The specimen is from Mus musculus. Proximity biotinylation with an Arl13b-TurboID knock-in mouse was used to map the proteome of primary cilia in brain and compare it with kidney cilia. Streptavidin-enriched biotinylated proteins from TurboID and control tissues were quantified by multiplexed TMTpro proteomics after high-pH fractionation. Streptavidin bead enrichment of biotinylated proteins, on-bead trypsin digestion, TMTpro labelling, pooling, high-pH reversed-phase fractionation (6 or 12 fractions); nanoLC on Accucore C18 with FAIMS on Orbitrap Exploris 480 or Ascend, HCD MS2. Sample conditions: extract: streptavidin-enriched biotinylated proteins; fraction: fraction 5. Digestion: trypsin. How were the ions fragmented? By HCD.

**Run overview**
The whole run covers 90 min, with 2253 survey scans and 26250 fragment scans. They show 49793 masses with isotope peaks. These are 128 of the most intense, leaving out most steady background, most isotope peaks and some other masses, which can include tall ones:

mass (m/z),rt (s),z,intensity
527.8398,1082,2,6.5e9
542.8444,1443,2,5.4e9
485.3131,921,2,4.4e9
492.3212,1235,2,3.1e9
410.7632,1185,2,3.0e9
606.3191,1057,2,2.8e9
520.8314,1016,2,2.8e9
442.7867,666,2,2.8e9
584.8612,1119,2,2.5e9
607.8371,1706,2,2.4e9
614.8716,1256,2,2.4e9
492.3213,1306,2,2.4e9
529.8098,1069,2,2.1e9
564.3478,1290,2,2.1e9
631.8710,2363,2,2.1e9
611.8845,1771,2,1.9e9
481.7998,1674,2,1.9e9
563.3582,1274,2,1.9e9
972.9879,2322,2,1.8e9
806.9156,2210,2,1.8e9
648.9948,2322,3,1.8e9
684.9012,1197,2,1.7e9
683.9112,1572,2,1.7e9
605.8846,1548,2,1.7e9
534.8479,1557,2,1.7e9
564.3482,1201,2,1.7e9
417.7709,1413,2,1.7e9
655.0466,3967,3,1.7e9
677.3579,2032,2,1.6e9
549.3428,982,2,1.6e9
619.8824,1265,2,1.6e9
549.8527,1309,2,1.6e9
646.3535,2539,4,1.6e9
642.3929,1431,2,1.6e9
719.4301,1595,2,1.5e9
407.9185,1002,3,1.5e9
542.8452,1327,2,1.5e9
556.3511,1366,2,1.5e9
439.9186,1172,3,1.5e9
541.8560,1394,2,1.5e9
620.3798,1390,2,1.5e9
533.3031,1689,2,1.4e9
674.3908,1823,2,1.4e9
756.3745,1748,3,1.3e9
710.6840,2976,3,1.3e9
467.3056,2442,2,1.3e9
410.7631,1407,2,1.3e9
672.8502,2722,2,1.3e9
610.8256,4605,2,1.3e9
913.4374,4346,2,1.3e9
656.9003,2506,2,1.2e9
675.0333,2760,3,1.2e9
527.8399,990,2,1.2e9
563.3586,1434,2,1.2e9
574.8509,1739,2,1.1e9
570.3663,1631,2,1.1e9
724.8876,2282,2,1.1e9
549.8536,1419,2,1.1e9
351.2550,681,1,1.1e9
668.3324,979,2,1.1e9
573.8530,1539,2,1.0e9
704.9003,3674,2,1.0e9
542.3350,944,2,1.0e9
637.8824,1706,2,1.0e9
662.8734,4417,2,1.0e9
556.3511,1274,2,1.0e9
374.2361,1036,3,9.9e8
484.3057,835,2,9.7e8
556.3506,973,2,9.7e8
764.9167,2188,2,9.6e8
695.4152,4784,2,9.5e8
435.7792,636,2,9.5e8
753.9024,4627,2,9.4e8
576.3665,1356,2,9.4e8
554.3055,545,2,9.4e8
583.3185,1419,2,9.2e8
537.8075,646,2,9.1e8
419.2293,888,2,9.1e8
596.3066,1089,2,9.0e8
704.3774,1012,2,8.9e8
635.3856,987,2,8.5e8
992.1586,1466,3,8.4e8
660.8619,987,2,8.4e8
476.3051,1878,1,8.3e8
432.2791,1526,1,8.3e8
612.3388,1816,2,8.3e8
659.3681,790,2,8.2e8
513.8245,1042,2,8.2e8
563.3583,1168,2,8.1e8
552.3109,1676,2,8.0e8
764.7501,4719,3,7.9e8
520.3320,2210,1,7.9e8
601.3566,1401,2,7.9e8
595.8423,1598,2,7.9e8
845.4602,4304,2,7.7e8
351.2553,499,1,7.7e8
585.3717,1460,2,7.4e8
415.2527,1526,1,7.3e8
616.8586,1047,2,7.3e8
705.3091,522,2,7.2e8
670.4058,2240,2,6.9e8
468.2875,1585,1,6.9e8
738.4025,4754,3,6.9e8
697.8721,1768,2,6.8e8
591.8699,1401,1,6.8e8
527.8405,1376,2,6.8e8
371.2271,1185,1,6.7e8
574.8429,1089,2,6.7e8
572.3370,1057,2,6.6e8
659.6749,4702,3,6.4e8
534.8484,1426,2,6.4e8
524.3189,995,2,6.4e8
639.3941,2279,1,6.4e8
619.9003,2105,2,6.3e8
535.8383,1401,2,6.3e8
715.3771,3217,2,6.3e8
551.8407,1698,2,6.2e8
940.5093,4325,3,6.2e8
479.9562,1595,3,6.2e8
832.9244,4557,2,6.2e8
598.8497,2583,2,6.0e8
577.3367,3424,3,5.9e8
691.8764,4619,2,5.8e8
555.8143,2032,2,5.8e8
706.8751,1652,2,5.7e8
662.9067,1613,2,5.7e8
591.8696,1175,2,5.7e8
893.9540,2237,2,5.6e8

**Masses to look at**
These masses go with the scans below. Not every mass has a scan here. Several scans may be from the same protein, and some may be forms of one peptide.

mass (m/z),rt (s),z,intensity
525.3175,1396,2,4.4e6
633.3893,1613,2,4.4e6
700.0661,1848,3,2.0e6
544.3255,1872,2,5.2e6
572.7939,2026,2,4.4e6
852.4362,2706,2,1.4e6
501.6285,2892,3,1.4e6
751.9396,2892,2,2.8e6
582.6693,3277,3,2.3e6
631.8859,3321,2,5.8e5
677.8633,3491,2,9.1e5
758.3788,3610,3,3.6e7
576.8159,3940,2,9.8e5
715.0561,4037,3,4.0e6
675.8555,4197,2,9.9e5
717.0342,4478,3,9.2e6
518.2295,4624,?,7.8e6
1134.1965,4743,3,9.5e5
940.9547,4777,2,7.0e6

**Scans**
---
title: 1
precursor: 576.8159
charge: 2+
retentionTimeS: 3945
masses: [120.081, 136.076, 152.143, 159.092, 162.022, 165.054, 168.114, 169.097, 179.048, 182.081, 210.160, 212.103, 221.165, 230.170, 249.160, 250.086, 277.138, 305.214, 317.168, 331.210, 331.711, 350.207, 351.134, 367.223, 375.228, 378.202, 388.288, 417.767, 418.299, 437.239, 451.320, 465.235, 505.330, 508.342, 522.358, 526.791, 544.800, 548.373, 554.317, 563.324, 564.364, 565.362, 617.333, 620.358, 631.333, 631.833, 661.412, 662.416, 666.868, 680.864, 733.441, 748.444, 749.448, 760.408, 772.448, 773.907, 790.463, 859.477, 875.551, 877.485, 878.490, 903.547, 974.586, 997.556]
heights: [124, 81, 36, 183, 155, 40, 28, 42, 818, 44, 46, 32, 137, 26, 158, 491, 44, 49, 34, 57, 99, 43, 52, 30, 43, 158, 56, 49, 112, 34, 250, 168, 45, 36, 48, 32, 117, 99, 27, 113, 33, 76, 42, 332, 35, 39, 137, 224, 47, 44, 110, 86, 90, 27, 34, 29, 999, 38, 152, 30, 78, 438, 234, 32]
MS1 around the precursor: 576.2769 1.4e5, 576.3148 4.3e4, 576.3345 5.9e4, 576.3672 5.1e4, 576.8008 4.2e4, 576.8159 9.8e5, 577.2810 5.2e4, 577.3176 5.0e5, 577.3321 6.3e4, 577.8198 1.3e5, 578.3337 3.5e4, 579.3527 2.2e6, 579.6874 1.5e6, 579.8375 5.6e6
What it could be:
- [+304.2071]-ISDLGLAC[+57.0215] (prob. 0.99)
Labelled peaks: 179.048 = y1, 250.086 = y2, 305.214 = whole tag, 418.299 = b1, 505.330 = b2, 620.358 = b3, 733.441 = b4, 772.448 = b5-H2O, 790.463 = b5, 875.551 = a6, 903.547 = b6, 974.586 = b7

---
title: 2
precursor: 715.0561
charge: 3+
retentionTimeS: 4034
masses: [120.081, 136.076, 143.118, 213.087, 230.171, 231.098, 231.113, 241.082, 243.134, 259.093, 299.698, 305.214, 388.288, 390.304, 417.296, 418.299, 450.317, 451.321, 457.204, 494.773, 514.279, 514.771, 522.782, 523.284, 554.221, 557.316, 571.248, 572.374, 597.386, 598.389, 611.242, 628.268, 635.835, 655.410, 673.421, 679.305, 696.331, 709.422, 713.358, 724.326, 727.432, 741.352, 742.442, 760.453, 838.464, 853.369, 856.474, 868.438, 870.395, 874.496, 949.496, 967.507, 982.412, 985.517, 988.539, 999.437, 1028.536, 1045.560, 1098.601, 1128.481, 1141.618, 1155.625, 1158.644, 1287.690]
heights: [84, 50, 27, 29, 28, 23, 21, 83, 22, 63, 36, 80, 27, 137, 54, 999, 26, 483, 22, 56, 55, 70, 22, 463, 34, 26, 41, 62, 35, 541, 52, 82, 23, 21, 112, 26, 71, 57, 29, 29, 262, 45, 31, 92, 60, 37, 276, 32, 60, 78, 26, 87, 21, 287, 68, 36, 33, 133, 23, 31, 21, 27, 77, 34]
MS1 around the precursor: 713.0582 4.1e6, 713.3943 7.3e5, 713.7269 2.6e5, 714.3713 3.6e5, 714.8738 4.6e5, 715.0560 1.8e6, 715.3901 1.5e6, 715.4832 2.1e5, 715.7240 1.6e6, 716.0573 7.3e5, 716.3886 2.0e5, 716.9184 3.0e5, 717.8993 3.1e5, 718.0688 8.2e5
What it could be:
- [+304.2071]-IPGTSNNGLEEEFK[+304.2071] (prob. 0.99)
Labelled peaks: 120.081 = imm(F), 231.098 = internal EE-CO, 241.082 = internal EE-H2O, 243.134 = internal LE, 259.093 = internal EE, 299.698 = y2 2+, 305.214 = whole tag, 390.304 = a1, 418.299 = b1, 451.321 = y1, 457.204 = internal PGTSN, 571.248 = internal PGTSNN, 572.374 = b3, 598.389 = y2, 655.410 = b4-H2O, 673.421 = b4, 709.422 = y3-H2O, 727.432 = y3, 742.442 = b5-H2O, 760.453 = b5, 838.464 = y4-H2O, 856.474 = y4, 874.496 = b6, 967.507 = y5-H2O, 985.517 = y5, 988.539 = b7, 1028.536 = b8-NH3, 1045.560 = b8, 1098.601 = y6, 1141.618 = b9-NH3, 1155.625 = y7, 1158.644 = b9, 1287.690 = b10

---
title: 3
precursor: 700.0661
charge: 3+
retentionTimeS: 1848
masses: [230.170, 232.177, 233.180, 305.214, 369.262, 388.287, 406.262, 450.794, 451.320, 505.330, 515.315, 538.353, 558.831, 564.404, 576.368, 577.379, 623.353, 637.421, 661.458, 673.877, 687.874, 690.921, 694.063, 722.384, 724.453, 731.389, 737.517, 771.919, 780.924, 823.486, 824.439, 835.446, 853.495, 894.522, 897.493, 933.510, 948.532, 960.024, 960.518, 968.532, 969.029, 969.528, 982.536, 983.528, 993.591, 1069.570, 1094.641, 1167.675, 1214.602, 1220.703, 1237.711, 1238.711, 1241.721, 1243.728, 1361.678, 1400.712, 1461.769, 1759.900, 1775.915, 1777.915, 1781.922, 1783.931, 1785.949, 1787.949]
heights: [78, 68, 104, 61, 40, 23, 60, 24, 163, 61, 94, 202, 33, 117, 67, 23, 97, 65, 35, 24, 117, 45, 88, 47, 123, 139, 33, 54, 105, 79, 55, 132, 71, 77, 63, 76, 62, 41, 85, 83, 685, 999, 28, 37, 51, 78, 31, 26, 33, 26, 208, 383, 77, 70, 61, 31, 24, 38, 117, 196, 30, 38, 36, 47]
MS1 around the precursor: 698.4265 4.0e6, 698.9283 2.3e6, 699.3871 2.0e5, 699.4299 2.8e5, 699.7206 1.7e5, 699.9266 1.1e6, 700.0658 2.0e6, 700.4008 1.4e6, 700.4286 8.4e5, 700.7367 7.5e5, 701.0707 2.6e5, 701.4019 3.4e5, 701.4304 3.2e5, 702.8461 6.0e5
What it could be:
- [+304.2071]-K[+304.2071]YESEESVSK[+304.2071] (prob. 0.99)
Labelled peaks: 305.214 = whole tag, 369.262 = b1 2+, 450.794 = b2 2+, 451.320 = y1, 515.315 = b3 2+, 538.353 = y2, 558.831 = b4 2+, 623.353 = b5 2+, 637.421 = y3, 687.874 = b6 2+, 694.063 = p-H2O 3+, 722.384 = b7-H2O 2+, 724.453 = y4, 731.389 = b7 2+, 737.517 = b1, 771.919 = b8-H2O 2+, 780.924 = b8 2+, 824.439 = b9 2+, 853.495 = y5, 982.536 = y6, 1069.570 = y7, 1361.678 = y9, 1461.769 = b7

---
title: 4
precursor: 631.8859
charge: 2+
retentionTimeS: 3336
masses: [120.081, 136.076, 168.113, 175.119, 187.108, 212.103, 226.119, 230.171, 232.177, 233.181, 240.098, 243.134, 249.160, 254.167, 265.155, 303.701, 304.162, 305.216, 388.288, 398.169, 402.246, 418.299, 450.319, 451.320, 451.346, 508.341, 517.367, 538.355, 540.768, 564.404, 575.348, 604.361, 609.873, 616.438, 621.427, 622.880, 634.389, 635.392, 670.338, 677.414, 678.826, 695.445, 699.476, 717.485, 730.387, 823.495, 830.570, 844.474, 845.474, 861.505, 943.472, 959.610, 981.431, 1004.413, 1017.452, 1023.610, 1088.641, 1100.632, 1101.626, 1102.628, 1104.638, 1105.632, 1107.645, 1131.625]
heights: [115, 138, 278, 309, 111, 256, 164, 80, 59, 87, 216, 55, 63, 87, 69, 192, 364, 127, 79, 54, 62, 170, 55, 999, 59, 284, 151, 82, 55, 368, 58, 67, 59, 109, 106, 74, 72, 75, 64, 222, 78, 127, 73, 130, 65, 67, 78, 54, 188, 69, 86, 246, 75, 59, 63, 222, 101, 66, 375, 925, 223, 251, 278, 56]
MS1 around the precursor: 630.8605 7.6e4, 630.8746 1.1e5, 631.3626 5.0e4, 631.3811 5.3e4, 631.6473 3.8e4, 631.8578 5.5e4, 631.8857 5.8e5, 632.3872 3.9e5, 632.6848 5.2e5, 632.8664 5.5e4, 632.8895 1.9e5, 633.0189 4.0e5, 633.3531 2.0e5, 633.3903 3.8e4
What it could be:
- [+304.2071]-LVVTIEER (prob. 0.99)
Labelled peaks: 175.119 = y1, 304.162 = y2, 305.216 = whole tag, 418.299 = b1, 517.367 = b2, 616.438 = b3, 622.880 = p-H2O 2+, 699.476 = b4-H2O, 717.485 = b4, 830.570 = b5, 845.474 = y7, 959.610 = b6

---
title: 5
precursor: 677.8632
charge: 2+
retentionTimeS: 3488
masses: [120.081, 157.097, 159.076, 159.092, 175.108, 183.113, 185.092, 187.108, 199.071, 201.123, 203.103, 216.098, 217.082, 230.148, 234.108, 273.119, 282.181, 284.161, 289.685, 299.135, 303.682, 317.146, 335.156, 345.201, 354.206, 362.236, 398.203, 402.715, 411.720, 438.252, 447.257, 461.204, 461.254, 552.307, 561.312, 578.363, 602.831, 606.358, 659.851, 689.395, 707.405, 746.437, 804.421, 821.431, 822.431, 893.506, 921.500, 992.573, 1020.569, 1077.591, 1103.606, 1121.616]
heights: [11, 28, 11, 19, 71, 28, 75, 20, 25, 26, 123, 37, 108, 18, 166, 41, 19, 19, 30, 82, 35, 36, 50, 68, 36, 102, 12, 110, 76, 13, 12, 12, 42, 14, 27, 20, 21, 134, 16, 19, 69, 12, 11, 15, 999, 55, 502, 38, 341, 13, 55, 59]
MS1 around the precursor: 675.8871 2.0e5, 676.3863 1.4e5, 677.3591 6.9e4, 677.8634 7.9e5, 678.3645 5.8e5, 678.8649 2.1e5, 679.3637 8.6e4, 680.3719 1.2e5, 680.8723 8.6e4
What it could be:
- [+304.2071]-GPFTDVVTTN (prob. 0.99)
Labelled peaks: 120.081 = imm(F), 175.108 = internal TT-CO, 183.113 = internal VT-H2O, 185.092 = internal TT-H2O, 201.123 = internal VT, 203.103 = internal TT, 216.098 = y2-H2O, 217.082 = y2-NH3, 234.108 = y2, 317.146 = y3-H2O, 335.156 = y3, 362.236 = b1, 461.204 = internal PFTD, 578.363 = a3, 606.358 = b3, 689.395 = b4-H2O, 707.405 = b4, 804.421 = b5-H2O, 822.431 = b5, 893.506 = a6, 921.500 = b6, 992.573 = a7, 1020.569 = b7, 1103.606 = b8-H2O, 1121.616 = b8

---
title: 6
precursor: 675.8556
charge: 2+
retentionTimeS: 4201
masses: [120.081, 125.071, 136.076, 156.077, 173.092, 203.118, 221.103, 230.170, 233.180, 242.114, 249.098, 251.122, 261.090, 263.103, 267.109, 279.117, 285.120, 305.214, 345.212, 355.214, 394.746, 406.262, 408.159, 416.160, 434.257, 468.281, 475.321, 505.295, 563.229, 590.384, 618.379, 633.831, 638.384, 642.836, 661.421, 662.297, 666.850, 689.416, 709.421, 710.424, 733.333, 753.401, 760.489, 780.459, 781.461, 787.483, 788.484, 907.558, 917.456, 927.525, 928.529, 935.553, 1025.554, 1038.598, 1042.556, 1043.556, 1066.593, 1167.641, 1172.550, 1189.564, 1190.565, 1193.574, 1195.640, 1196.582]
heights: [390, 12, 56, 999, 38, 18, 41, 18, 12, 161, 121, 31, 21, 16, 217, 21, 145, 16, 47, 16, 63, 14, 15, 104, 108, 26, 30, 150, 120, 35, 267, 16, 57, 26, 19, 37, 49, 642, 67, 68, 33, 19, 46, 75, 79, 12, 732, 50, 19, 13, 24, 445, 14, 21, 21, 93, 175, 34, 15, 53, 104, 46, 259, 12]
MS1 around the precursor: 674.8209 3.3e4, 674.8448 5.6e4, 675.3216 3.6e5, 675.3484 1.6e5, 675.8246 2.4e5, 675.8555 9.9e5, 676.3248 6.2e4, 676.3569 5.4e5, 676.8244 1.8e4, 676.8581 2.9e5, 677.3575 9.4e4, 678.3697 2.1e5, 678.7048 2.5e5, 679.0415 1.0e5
What it could be:
- [+304.2071]-EAIAVFMEH (prob. 0.99)
Labelled peaks: 120.081 = imm(F), 156.077 = y1, 251.122 = internal FM-CO, 261.090 = internal ME, 267.109 = y2-H2O, 279.117 = internal FM, 285.120 = y2, 305.214 = whole tag, 406.262 = a1, 408.159 = internal FME, 416.160 = y3, 434.257 = b1, 505.295 = b2, 563.229 = y4, 590.384 = a3, 618.379 = b3, 661.421 = a4, 662.297 = y5, 666.850 = p-H2O 2+, 689.416 = b4, 733.333 = y6, 760.489 = a5, 788.484 = b5, 907.558 = a6, 917.456 = y8, 935.553 = b6, 1038.598 = a7, 1066.593 = b7, 1167.641 = a8, 1195.640 = b8

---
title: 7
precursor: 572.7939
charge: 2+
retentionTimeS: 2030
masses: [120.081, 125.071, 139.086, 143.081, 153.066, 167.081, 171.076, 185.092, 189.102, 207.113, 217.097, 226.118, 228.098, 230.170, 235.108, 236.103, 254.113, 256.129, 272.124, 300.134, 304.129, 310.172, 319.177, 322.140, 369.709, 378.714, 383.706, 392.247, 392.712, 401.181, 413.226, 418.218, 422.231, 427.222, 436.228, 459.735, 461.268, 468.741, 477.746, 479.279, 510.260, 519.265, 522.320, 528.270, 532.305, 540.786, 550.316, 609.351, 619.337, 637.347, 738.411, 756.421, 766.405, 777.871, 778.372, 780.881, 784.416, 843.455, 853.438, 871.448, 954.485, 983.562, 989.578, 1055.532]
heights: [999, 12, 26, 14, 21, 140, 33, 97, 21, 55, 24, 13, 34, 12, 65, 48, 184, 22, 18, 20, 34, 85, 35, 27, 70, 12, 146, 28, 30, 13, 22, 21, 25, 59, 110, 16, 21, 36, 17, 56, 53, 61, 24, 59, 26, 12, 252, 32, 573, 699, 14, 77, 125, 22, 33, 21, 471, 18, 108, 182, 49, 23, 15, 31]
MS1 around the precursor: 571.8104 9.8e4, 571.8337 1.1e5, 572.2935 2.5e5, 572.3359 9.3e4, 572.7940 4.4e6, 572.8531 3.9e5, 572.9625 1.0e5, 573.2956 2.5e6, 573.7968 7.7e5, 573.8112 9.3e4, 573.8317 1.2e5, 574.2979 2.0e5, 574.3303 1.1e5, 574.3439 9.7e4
What it could be: unassigned

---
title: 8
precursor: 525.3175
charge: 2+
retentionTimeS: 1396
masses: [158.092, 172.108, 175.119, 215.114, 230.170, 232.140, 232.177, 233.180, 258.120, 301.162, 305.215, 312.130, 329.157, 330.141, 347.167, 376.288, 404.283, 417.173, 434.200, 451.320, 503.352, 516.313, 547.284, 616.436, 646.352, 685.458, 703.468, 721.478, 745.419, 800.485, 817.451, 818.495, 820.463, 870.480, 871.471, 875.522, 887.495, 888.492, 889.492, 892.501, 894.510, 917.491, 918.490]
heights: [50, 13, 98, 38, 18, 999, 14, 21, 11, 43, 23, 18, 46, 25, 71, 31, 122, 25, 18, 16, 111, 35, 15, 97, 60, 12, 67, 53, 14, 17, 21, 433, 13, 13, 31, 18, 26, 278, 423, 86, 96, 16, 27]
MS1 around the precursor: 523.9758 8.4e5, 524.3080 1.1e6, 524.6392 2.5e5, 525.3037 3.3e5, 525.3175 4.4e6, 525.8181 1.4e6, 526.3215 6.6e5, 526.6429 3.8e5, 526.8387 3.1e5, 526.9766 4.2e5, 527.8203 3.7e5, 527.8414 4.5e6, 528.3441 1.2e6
What it could be:
- [+304.2071]-VVISN[+0.9840]GR (prob. 0.99)
Labelled peaks: 158.092 = y1-NH3, 175.119 = y1, 215.114 = y2-NH3, 232.140 = y2, 305.215 = whole tag, 329.157 = y3-H2O, 330.141 = y3-NH3, 347.167 = y3, 376.288 = a1, 404.283 = b1, 417.173 = y4-NH3, 434.200 = y4, 503.352 = b2, 516.313 = p-H2O 2+, 547.284 = y5, 616.436 = b3, 646.352 = y6, 685.458 = b4-H2O, 703.468 = b4, 800.485 = b5-H2O, 818.495 = b5, 875.522 = b6

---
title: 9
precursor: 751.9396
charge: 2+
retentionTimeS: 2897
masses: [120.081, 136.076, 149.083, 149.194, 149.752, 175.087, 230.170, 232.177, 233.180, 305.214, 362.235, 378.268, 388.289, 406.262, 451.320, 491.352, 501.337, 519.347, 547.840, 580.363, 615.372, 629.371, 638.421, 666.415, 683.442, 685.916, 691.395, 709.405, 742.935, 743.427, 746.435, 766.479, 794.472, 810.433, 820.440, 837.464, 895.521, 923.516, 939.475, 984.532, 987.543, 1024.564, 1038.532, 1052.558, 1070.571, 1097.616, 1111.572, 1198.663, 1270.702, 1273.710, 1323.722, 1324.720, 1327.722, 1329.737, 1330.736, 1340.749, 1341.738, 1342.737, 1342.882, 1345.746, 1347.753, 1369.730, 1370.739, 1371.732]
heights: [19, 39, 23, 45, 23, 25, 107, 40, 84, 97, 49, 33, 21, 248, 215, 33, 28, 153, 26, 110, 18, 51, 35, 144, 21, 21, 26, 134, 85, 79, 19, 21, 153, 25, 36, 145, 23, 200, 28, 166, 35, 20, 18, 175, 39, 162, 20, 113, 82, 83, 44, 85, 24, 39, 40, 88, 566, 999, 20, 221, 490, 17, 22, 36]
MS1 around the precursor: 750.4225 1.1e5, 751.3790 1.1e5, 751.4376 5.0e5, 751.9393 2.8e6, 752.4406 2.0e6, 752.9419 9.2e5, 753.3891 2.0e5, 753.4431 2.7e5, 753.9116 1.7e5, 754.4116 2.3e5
What it could be:
- [+304.2071]-TLFQEEK[+304.2071] (prob. 0.99)
Labelled peaks: 120.081 = imm(F), 305.214 = whole tag, 378.268 = a1, 406.262 = b1, 451.320 = y1, 491.352 = a2, 501.337 = b2-H2O, 519.347 = b2, 580.363 = y2, 638.421 = a3, 666.415 = b3, 691.395 = y3-H2O, 709.405 = y3, 742.935 = p-H2O 2+, 743.427 = p-NH3 2+, 766.479 = a4, 794.472 = b4, 820.440 = y4-NH3, 837.464 = y4, 895.521 = a5, 923.516 = b5, 984.532 = y5, 1024.564 = a6, 1052.558 = b6, 1097.616 = y6

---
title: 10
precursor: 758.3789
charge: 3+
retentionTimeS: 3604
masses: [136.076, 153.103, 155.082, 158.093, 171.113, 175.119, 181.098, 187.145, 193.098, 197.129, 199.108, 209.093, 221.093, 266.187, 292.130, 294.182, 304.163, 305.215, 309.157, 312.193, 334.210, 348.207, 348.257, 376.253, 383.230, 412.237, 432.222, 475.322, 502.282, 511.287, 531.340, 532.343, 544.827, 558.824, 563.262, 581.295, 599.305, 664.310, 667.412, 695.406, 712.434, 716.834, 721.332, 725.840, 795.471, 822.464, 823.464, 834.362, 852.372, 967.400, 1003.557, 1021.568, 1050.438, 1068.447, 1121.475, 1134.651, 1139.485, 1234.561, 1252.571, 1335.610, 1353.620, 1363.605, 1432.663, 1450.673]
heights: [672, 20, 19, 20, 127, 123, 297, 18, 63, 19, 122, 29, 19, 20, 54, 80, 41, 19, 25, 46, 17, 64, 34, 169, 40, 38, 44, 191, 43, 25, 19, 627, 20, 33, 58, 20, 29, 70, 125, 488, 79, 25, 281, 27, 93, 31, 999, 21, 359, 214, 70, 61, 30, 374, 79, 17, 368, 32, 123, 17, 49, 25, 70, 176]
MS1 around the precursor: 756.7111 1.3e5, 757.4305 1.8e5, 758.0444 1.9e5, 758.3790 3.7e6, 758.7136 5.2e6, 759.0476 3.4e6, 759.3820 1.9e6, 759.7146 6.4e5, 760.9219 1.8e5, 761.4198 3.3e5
What it could be:
- [+304.2071]-AVGYQPTLATDMGTMQER (prob. 0.99)
Labelled peaks: 136.076 = imm(Y), 158.093 = y1-NH3, 171.113 = internal PT-CO, 175.119 = y1, 181.098 = internal PT-H2O, 193.098 = internal GY-CO, 199.108 = internal PT, 221.093 = internal GY, 292.130 = internal YQ, 294.182 = internal PTL-H2O, 304.163 = y2, 305.215 = whole tag, 312.193 = internal PTL, 348.257 = a1, 376.253 = b1, 383.230 = internal PTLA, 432.222 = y3, 475.322 = b2, 532.343 = b3, 563.262 = y4, 599.305 = internal PTLATD, 664.310 = y5, 667.412 = a4, 695.406 = b4, 716.834 = y13-H2O 2+, 721.332 = y6, 725.840 = y13 2+, 795.471 = a5, 823.464 = b5, 834.362 = y7-H2O, 852.372 = y7, 967.400 = y8, 1003.557 = b7-H2O, 1021.568 = b7, 1050.438 = y9-H2O, 1068.447 = y9, 1121.475 = y10-H2O, 1134.651 = b8, 1139.485 = y10, 1234.561 = y11-H2O, 1252.571 = y11, 1335.610 = y12-H2O, 1353.620 = y12, 1432.663 = y13-H2O, 1450.673 = y13

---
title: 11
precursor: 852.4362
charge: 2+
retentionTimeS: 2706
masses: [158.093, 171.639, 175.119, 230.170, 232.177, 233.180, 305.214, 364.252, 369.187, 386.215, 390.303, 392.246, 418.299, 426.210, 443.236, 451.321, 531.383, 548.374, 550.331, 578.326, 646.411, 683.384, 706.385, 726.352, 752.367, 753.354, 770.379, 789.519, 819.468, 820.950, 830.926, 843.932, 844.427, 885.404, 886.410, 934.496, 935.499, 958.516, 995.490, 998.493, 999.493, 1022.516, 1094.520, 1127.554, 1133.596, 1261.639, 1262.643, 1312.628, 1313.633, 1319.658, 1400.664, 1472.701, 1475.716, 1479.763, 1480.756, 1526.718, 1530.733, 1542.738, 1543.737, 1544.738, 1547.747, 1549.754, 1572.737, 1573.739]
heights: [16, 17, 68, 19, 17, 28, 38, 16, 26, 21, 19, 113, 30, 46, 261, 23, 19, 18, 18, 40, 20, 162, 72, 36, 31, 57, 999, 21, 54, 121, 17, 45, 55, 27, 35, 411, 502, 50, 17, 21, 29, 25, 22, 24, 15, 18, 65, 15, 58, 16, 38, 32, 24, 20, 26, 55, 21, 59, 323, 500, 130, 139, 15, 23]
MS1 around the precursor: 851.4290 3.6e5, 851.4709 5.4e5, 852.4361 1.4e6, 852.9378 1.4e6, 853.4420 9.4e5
What it could be:
- [+304.2071]-SWQLDPTEGPNR (prob. 0.99)
Labelled peaks: 158.093 = y1-NH3, 175.119 = y1, 305.214 = whole tag, 364.252 = a1, 369.187 = y3-NH3, 386.215 = y3, 392.246 = b1, 426.210 = y4-NH3, 443.236 = y4, 550.331 = a2, 578.326 = b2, 706.385 = b3, 752.367 = y7-H2O, 753.354 = y7-NH3, 770.379 = y7, 819.468 = b4, 843.932 = p-NH3 2+, 844.427 = p-NH3 2+ isotope, 885.404 = y8, 934.496 = b5, 998.493 = y9, 1261.639 = b8, 1312.628 = y11

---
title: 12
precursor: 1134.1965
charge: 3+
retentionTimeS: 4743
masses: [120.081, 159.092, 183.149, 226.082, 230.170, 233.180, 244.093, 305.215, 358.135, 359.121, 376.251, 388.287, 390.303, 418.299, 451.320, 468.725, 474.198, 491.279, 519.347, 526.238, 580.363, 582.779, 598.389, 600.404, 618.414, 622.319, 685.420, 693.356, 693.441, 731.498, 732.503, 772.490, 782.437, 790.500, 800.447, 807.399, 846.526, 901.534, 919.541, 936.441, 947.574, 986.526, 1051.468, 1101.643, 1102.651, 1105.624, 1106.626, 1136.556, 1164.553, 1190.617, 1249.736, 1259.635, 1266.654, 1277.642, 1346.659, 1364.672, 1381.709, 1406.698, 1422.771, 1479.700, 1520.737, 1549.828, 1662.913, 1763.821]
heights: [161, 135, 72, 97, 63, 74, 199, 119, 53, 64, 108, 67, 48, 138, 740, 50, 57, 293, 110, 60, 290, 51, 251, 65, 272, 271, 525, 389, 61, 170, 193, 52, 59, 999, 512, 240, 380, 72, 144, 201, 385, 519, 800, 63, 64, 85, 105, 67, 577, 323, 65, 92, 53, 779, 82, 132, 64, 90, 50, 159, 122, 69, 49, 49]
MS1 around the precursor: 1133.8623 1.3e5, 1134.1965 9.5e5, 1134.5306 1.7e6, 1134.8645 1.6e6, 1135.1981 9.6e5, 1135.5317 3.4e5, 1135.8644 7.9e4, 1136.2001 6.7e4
What it could be:
- [+304.2071]-ADMANEDLLSDGTNENESGFWDSFK[+304.2071] (prob. 0.99)
Labelled peaks: 120.081 = imm(F), 159.092 = imm(W), 226.082 = internal NE-H2O, 244.093 = internal NE, 305.215 = whole tag, 358.135 = internal NEN, 359.121 = internal NED, 376.251 = b1, 451.320 = y1, 491.279 = b2, 598.389 = y2, 622.319 = b3, 685.420 = y3, 693.356 = b4, 782.437 = y4-H2O, 800.447 = y4, 807.399 = b5, 936.441 = b6, 986.526 = y5, 1051.468 = b7, 1136.556 = a8, 1164.553 = b8, 1190.617 = y7, 1259.635 = b9-H2O, 1277.642 = b9, 1346.659 = b10-H2O, 1364.672 = b10, 1406.698 = y9, 1479.700 = b11, 1520.737 = y10, 1763.821 = y12

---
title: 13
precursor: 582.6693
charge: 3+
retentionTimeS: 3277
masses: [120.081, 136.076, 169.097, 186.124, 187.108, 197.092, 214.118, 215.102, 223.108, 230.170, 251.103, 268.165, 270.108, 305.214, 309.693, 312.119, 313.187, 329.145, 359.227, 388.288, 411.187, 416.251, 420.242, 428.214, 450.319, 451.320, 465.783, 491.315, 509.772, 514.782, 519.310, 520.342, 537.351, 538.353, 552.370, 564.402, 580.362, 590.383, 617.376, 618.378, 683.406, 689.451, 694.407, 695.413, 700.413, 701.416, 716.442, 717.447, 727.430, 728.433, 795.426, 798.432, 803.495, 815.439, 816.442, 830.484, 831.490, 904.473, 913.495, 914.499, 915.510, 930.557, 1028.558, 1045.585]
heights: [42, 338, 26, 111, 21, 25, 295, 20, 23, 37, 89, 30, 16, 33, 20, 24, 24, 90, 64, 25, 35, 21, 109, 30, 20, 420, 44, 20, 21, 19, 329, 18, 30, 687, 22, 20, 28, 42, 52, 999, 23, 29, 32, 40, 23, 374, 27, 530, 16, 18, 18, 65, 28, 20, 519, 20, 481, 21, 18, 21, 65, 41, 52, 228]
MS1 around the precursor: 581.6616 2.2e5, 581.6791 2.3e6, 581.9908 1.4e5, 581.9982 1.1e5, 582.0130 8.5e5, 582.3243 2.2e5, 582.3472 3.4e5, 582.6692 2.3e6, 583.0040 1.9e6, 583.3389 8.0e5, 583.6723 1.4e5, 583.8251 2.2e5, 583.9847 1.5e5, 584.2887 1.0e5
What it could be:
- [+304.2071]-DVVVNVDYSK[+304.2071] (prob. 0.99)
Labelled peaks: 136.076 = imm(Y), 186.124 = internal VN-CO, 187.108 = internal VD-CO, 214.118 = internal VN, 215.102 = internal VD, 223.108 = internal YS-CO, 251.103 = internal YS, 305.214 = whole tag, 313.187 = internal VVN, 329.145 = internal NVD, 420.242 = b1, 428.214 = internal VNVD, 451.320 = y1, 491.315 = a2, 519.310 = b2, 520.342 = y2-H2O, 538.353 = y2, 590.383 = a3, 618.378 = b3, 683.406 = y3-H2O, 689.451 = a4, 701.416 = y3, 717.447 = b4, 798.432 = y4-H2O, 803.495 = a5, 816.442 = y4, 831.490 = b5, 915.510 = y5, 930.557 = b6, 1028.558 = b7-NH3, 1045.585 = b7

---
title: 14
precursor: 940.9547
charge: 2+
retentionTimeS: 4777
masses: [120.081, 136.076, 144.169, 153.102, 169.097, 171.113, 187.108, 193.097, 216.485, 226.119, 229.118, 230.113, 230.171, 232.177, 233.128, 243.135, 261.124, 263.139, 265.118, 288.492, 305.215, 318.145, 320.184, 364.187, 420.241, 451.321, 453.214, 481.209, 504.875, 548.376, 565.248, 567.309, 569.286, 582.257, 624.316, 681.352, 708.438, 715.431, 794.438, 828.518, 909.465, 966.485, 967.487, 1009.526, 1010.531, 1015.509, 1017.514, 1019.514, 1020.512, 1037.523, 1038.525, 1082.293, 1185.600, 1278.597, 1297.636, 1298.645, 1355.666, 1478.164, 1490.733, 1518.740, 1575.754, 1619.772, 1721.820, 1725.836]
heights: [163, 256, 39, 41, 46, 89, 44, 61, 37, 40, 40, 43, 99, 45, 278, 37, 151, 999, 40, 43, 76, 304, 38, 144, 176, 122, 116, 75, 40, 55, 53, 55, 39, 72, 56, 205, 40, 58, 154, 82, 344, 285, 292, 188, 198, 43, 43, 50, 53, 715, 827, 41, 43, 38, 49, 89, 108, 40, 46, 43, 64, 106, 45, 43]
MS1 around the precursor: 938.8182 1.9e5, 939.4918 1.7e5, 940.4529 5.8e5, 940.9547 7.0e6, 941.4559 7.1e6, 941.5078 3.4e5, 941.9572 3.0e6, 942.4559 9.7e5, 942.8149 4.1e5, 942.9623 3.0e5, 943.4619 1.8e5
What it could be:
- [+304.2071]-DFNLDGAPYGYTPF (prob. 0.99)
Labelled peaks: 120.081 = imm(F), 136.076 = imm(Y), 169.097 = internal AP, 226.119 = internal GAP, 229.118 = internal LD, 233.128 = internal PY-CO, 261.124 = internal PY, 263.139 = y2, 265.118 = internal YT, 305.215 = whole tag, 318.145 = internal PYG, 364.187 = y3, 420.241 = b1, 481.209 = internal PYGY, 567.309 = b2, 582.257 = internal PYGYT, 681.352 = b3, 794.438 = b4, 909.465 = b5, 966.485 = b6, 967.487 = b6 isotope, 1009.526 = a7, 1010.531 = a7 isotope, 1019.514 = b7-H2O, 1020.512 = b7-H2O isotope, 1037.523 = b7, 1038.525 = b7 isotope, 1297.636 = b9

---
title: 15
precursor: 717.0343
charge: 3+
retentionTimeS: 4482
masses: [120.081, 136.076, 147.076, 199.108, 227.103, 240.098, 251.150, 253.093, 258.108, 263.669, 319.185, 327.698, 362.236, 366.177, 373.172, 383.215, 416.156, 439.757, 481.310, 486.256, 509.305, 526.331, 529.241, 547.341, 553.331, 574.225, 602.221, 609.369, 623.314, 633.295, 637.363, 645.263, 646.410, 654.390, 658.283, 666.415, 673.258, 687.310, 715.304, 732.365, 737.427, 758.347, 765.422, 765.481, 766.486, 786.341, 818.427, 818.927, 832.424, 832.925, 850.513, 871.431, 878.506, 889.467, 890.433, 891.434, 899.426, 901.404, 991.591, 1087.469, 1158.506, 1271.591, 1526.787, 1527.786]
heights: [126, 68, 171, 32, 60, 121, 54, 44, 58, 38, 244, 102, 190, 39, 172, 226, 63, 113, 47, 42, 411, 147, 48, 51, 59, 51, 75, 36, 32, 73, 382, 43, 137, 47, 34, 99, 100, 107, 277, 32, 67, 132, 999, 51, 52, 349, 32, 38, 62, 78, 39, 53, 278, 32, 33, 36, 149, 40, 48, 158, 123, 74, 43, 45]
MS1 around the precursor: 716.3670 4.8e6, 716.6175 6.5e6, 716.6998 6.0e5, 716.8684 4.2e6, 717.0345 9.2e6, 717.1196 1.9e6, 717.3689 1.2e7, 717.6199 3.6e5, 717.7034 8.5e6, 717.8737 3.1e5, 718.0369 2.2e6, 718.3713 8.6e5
What it could be:
- [+304.2071]-GFQQILAGEYDHLPEQ (prob. 0.99)
Labelled peaks: 120.081 = imm(F), 136.076 = imm(Y), 147.076 = y1, 199.108 = internal PE-CO, 227.103 = internal PE, 251.150 = internal HL, 253.093 = internal DH, 258.108 = y2-H2O, 362.236 = b1, 366.177 = internal DHL, 373.172 = y3, 416.156 = internal YDH, 481.310 = a2, 486.256 = y4, 509.305 = b2, 529.241 = internal YDHL, 609.369 = a3, 623.314 = y5, 637.363 = b3, 737.427 = a4, 765.422 = b4, 832.424 = b12 2+, 832.925 = b12 2+ isotope, 850.513 = a5, 878.506 = b5, 901.404 = y7, 991.591 = b6, 1087.469 = y9, 1158.506 = y10, 1271.591 = y11, 1526.787 = b11, 1527.786 = b11 isotope

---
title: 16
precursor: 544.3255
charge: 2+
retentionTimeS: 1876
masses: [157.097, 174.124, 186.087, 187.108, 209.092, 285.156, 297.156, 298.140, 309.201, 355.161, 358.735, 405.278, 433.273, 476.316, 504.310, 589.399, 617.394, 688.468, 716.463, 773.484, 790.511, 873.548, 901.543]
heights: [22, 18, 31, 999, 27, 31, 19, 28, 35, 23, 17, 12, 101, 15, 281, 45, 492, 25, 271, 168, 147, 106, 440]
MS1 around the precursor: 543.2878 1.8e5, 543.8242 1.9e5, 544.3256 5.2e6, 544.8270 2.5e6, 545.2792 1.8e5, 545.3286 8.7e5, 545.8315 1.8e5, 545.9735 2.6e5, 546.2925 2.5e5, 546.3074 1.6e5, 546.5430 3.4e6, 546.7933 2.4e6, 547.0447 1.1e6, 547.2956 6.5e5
What it could be:
- [+304.2071]-QALVGQPA (prob. 0.99)
Labelled peaks: 157.097 = internal VG, 186.087 = internal GQ, 187.108 = y2, 285.156 = internal VGQ, 297.156 = y3-H2O, 298.140 = y3-NH3, 355.161 = y4-NH3, 405.278 = a1, 433.273 = b1, 476.316 = a2, 504.310 = b2, 589.399 = a3, 617.394 = b3, 688.468 = a4, 716.463 = b4, 773.484 = b5, 873.548 = a6, 901.543 = b6

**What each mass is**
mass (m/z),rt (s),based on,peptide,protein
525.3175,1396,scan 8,[+304.2071]-VVISN[+0.9840]GR,Uggt1
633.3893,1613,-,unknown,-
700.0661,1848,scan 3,[+304.2071]-K[+304.2071]YESEESVSK[+304.2071],Lyst
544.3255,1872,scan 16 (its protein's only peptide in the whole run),[+304.2071]-QALVGQPA,Trim3 (rests on one peptide)
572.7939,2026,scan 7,unknown,-
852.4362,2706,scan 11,[+304.2071]-SWQLDPTEGPNR,Lyst
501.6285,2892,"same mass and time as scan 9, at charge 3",[+304.2071]-TLFQEEK[+304.2071],Uggt1 (or a close relative)
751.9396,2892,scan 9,[+304.2071]-TLFQEEK[+304.2071],Uggt1 (or a close relative)
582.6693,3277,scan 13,[+304.2071]-DVVVNVDYSK[+304.2071],Slc12a2
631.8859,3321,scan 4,[+304.2071]-LVVTIEER,Gbp3
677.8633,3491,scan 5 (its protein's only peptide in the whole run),[+304.2071]-GPFTDVVTTN,Vapb (or a close relative) (rests on one peptide)
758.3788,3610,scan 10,[+304.2071]-AVGYQPTLATDMGTMQER,Atp5f1b
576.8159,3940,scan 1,[+304.2071]-ISDLGLAC[+57.0215],Grk2 (or a close relative)
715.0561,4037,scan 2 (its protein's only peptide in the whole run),[+304.2071]-IPGTSNNGLEEEFK[+304.2071],Ptpra (rests on one peptide)
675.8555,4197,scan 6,[+304.2071]-EAIAVFMEH,Gbp3 (or a close relative)
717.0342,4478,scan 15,[+304.2071]-GFQQILAGEYDHLPEQ,Atp5f1b
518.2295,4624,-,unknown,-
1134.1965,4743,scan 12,[+304.2071]-ADMANEDLLSDGTNENESGFWDSFK[+304.2071],Uggt1
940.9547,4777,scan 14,[+304.2071]-DFNLDGAPYGYTPF,Uggt1

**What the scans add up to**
- Scans 3 and 11: 2 peptides of Lysosomal-trafficking regulator (Lyst, P97412). These scans cover residues 2836-2845 and 2933-2944 of its 3788 residues.
- Scans 4 and 6: 2 peptides of Guanylate-binding protein 3 (Gbp3, Q61107). These scans cover residues 356-364 and 377-384 of its 620 residues. 1 of the peptides could also come from a close relative.
- Scans 8, 9, 12 and 14: 4 peptides of UDP-glucose:glycoprotein glucosyltransferase 1 (Uggt1, Q6P5E4). These scans cover residues 892-898, 1213-1237, 1372-1385 and 1525-1531 of its 1551 residues. 1 of the peptides could also come from a close relative.
- Scans 10 and 15: 2 peptides of ATP synthase F(1) complex catalytic subunit beta, mitochondrial (Atp5f1b, P56480). These scans cover residues 328-345 and 490-505 of its 529 residues.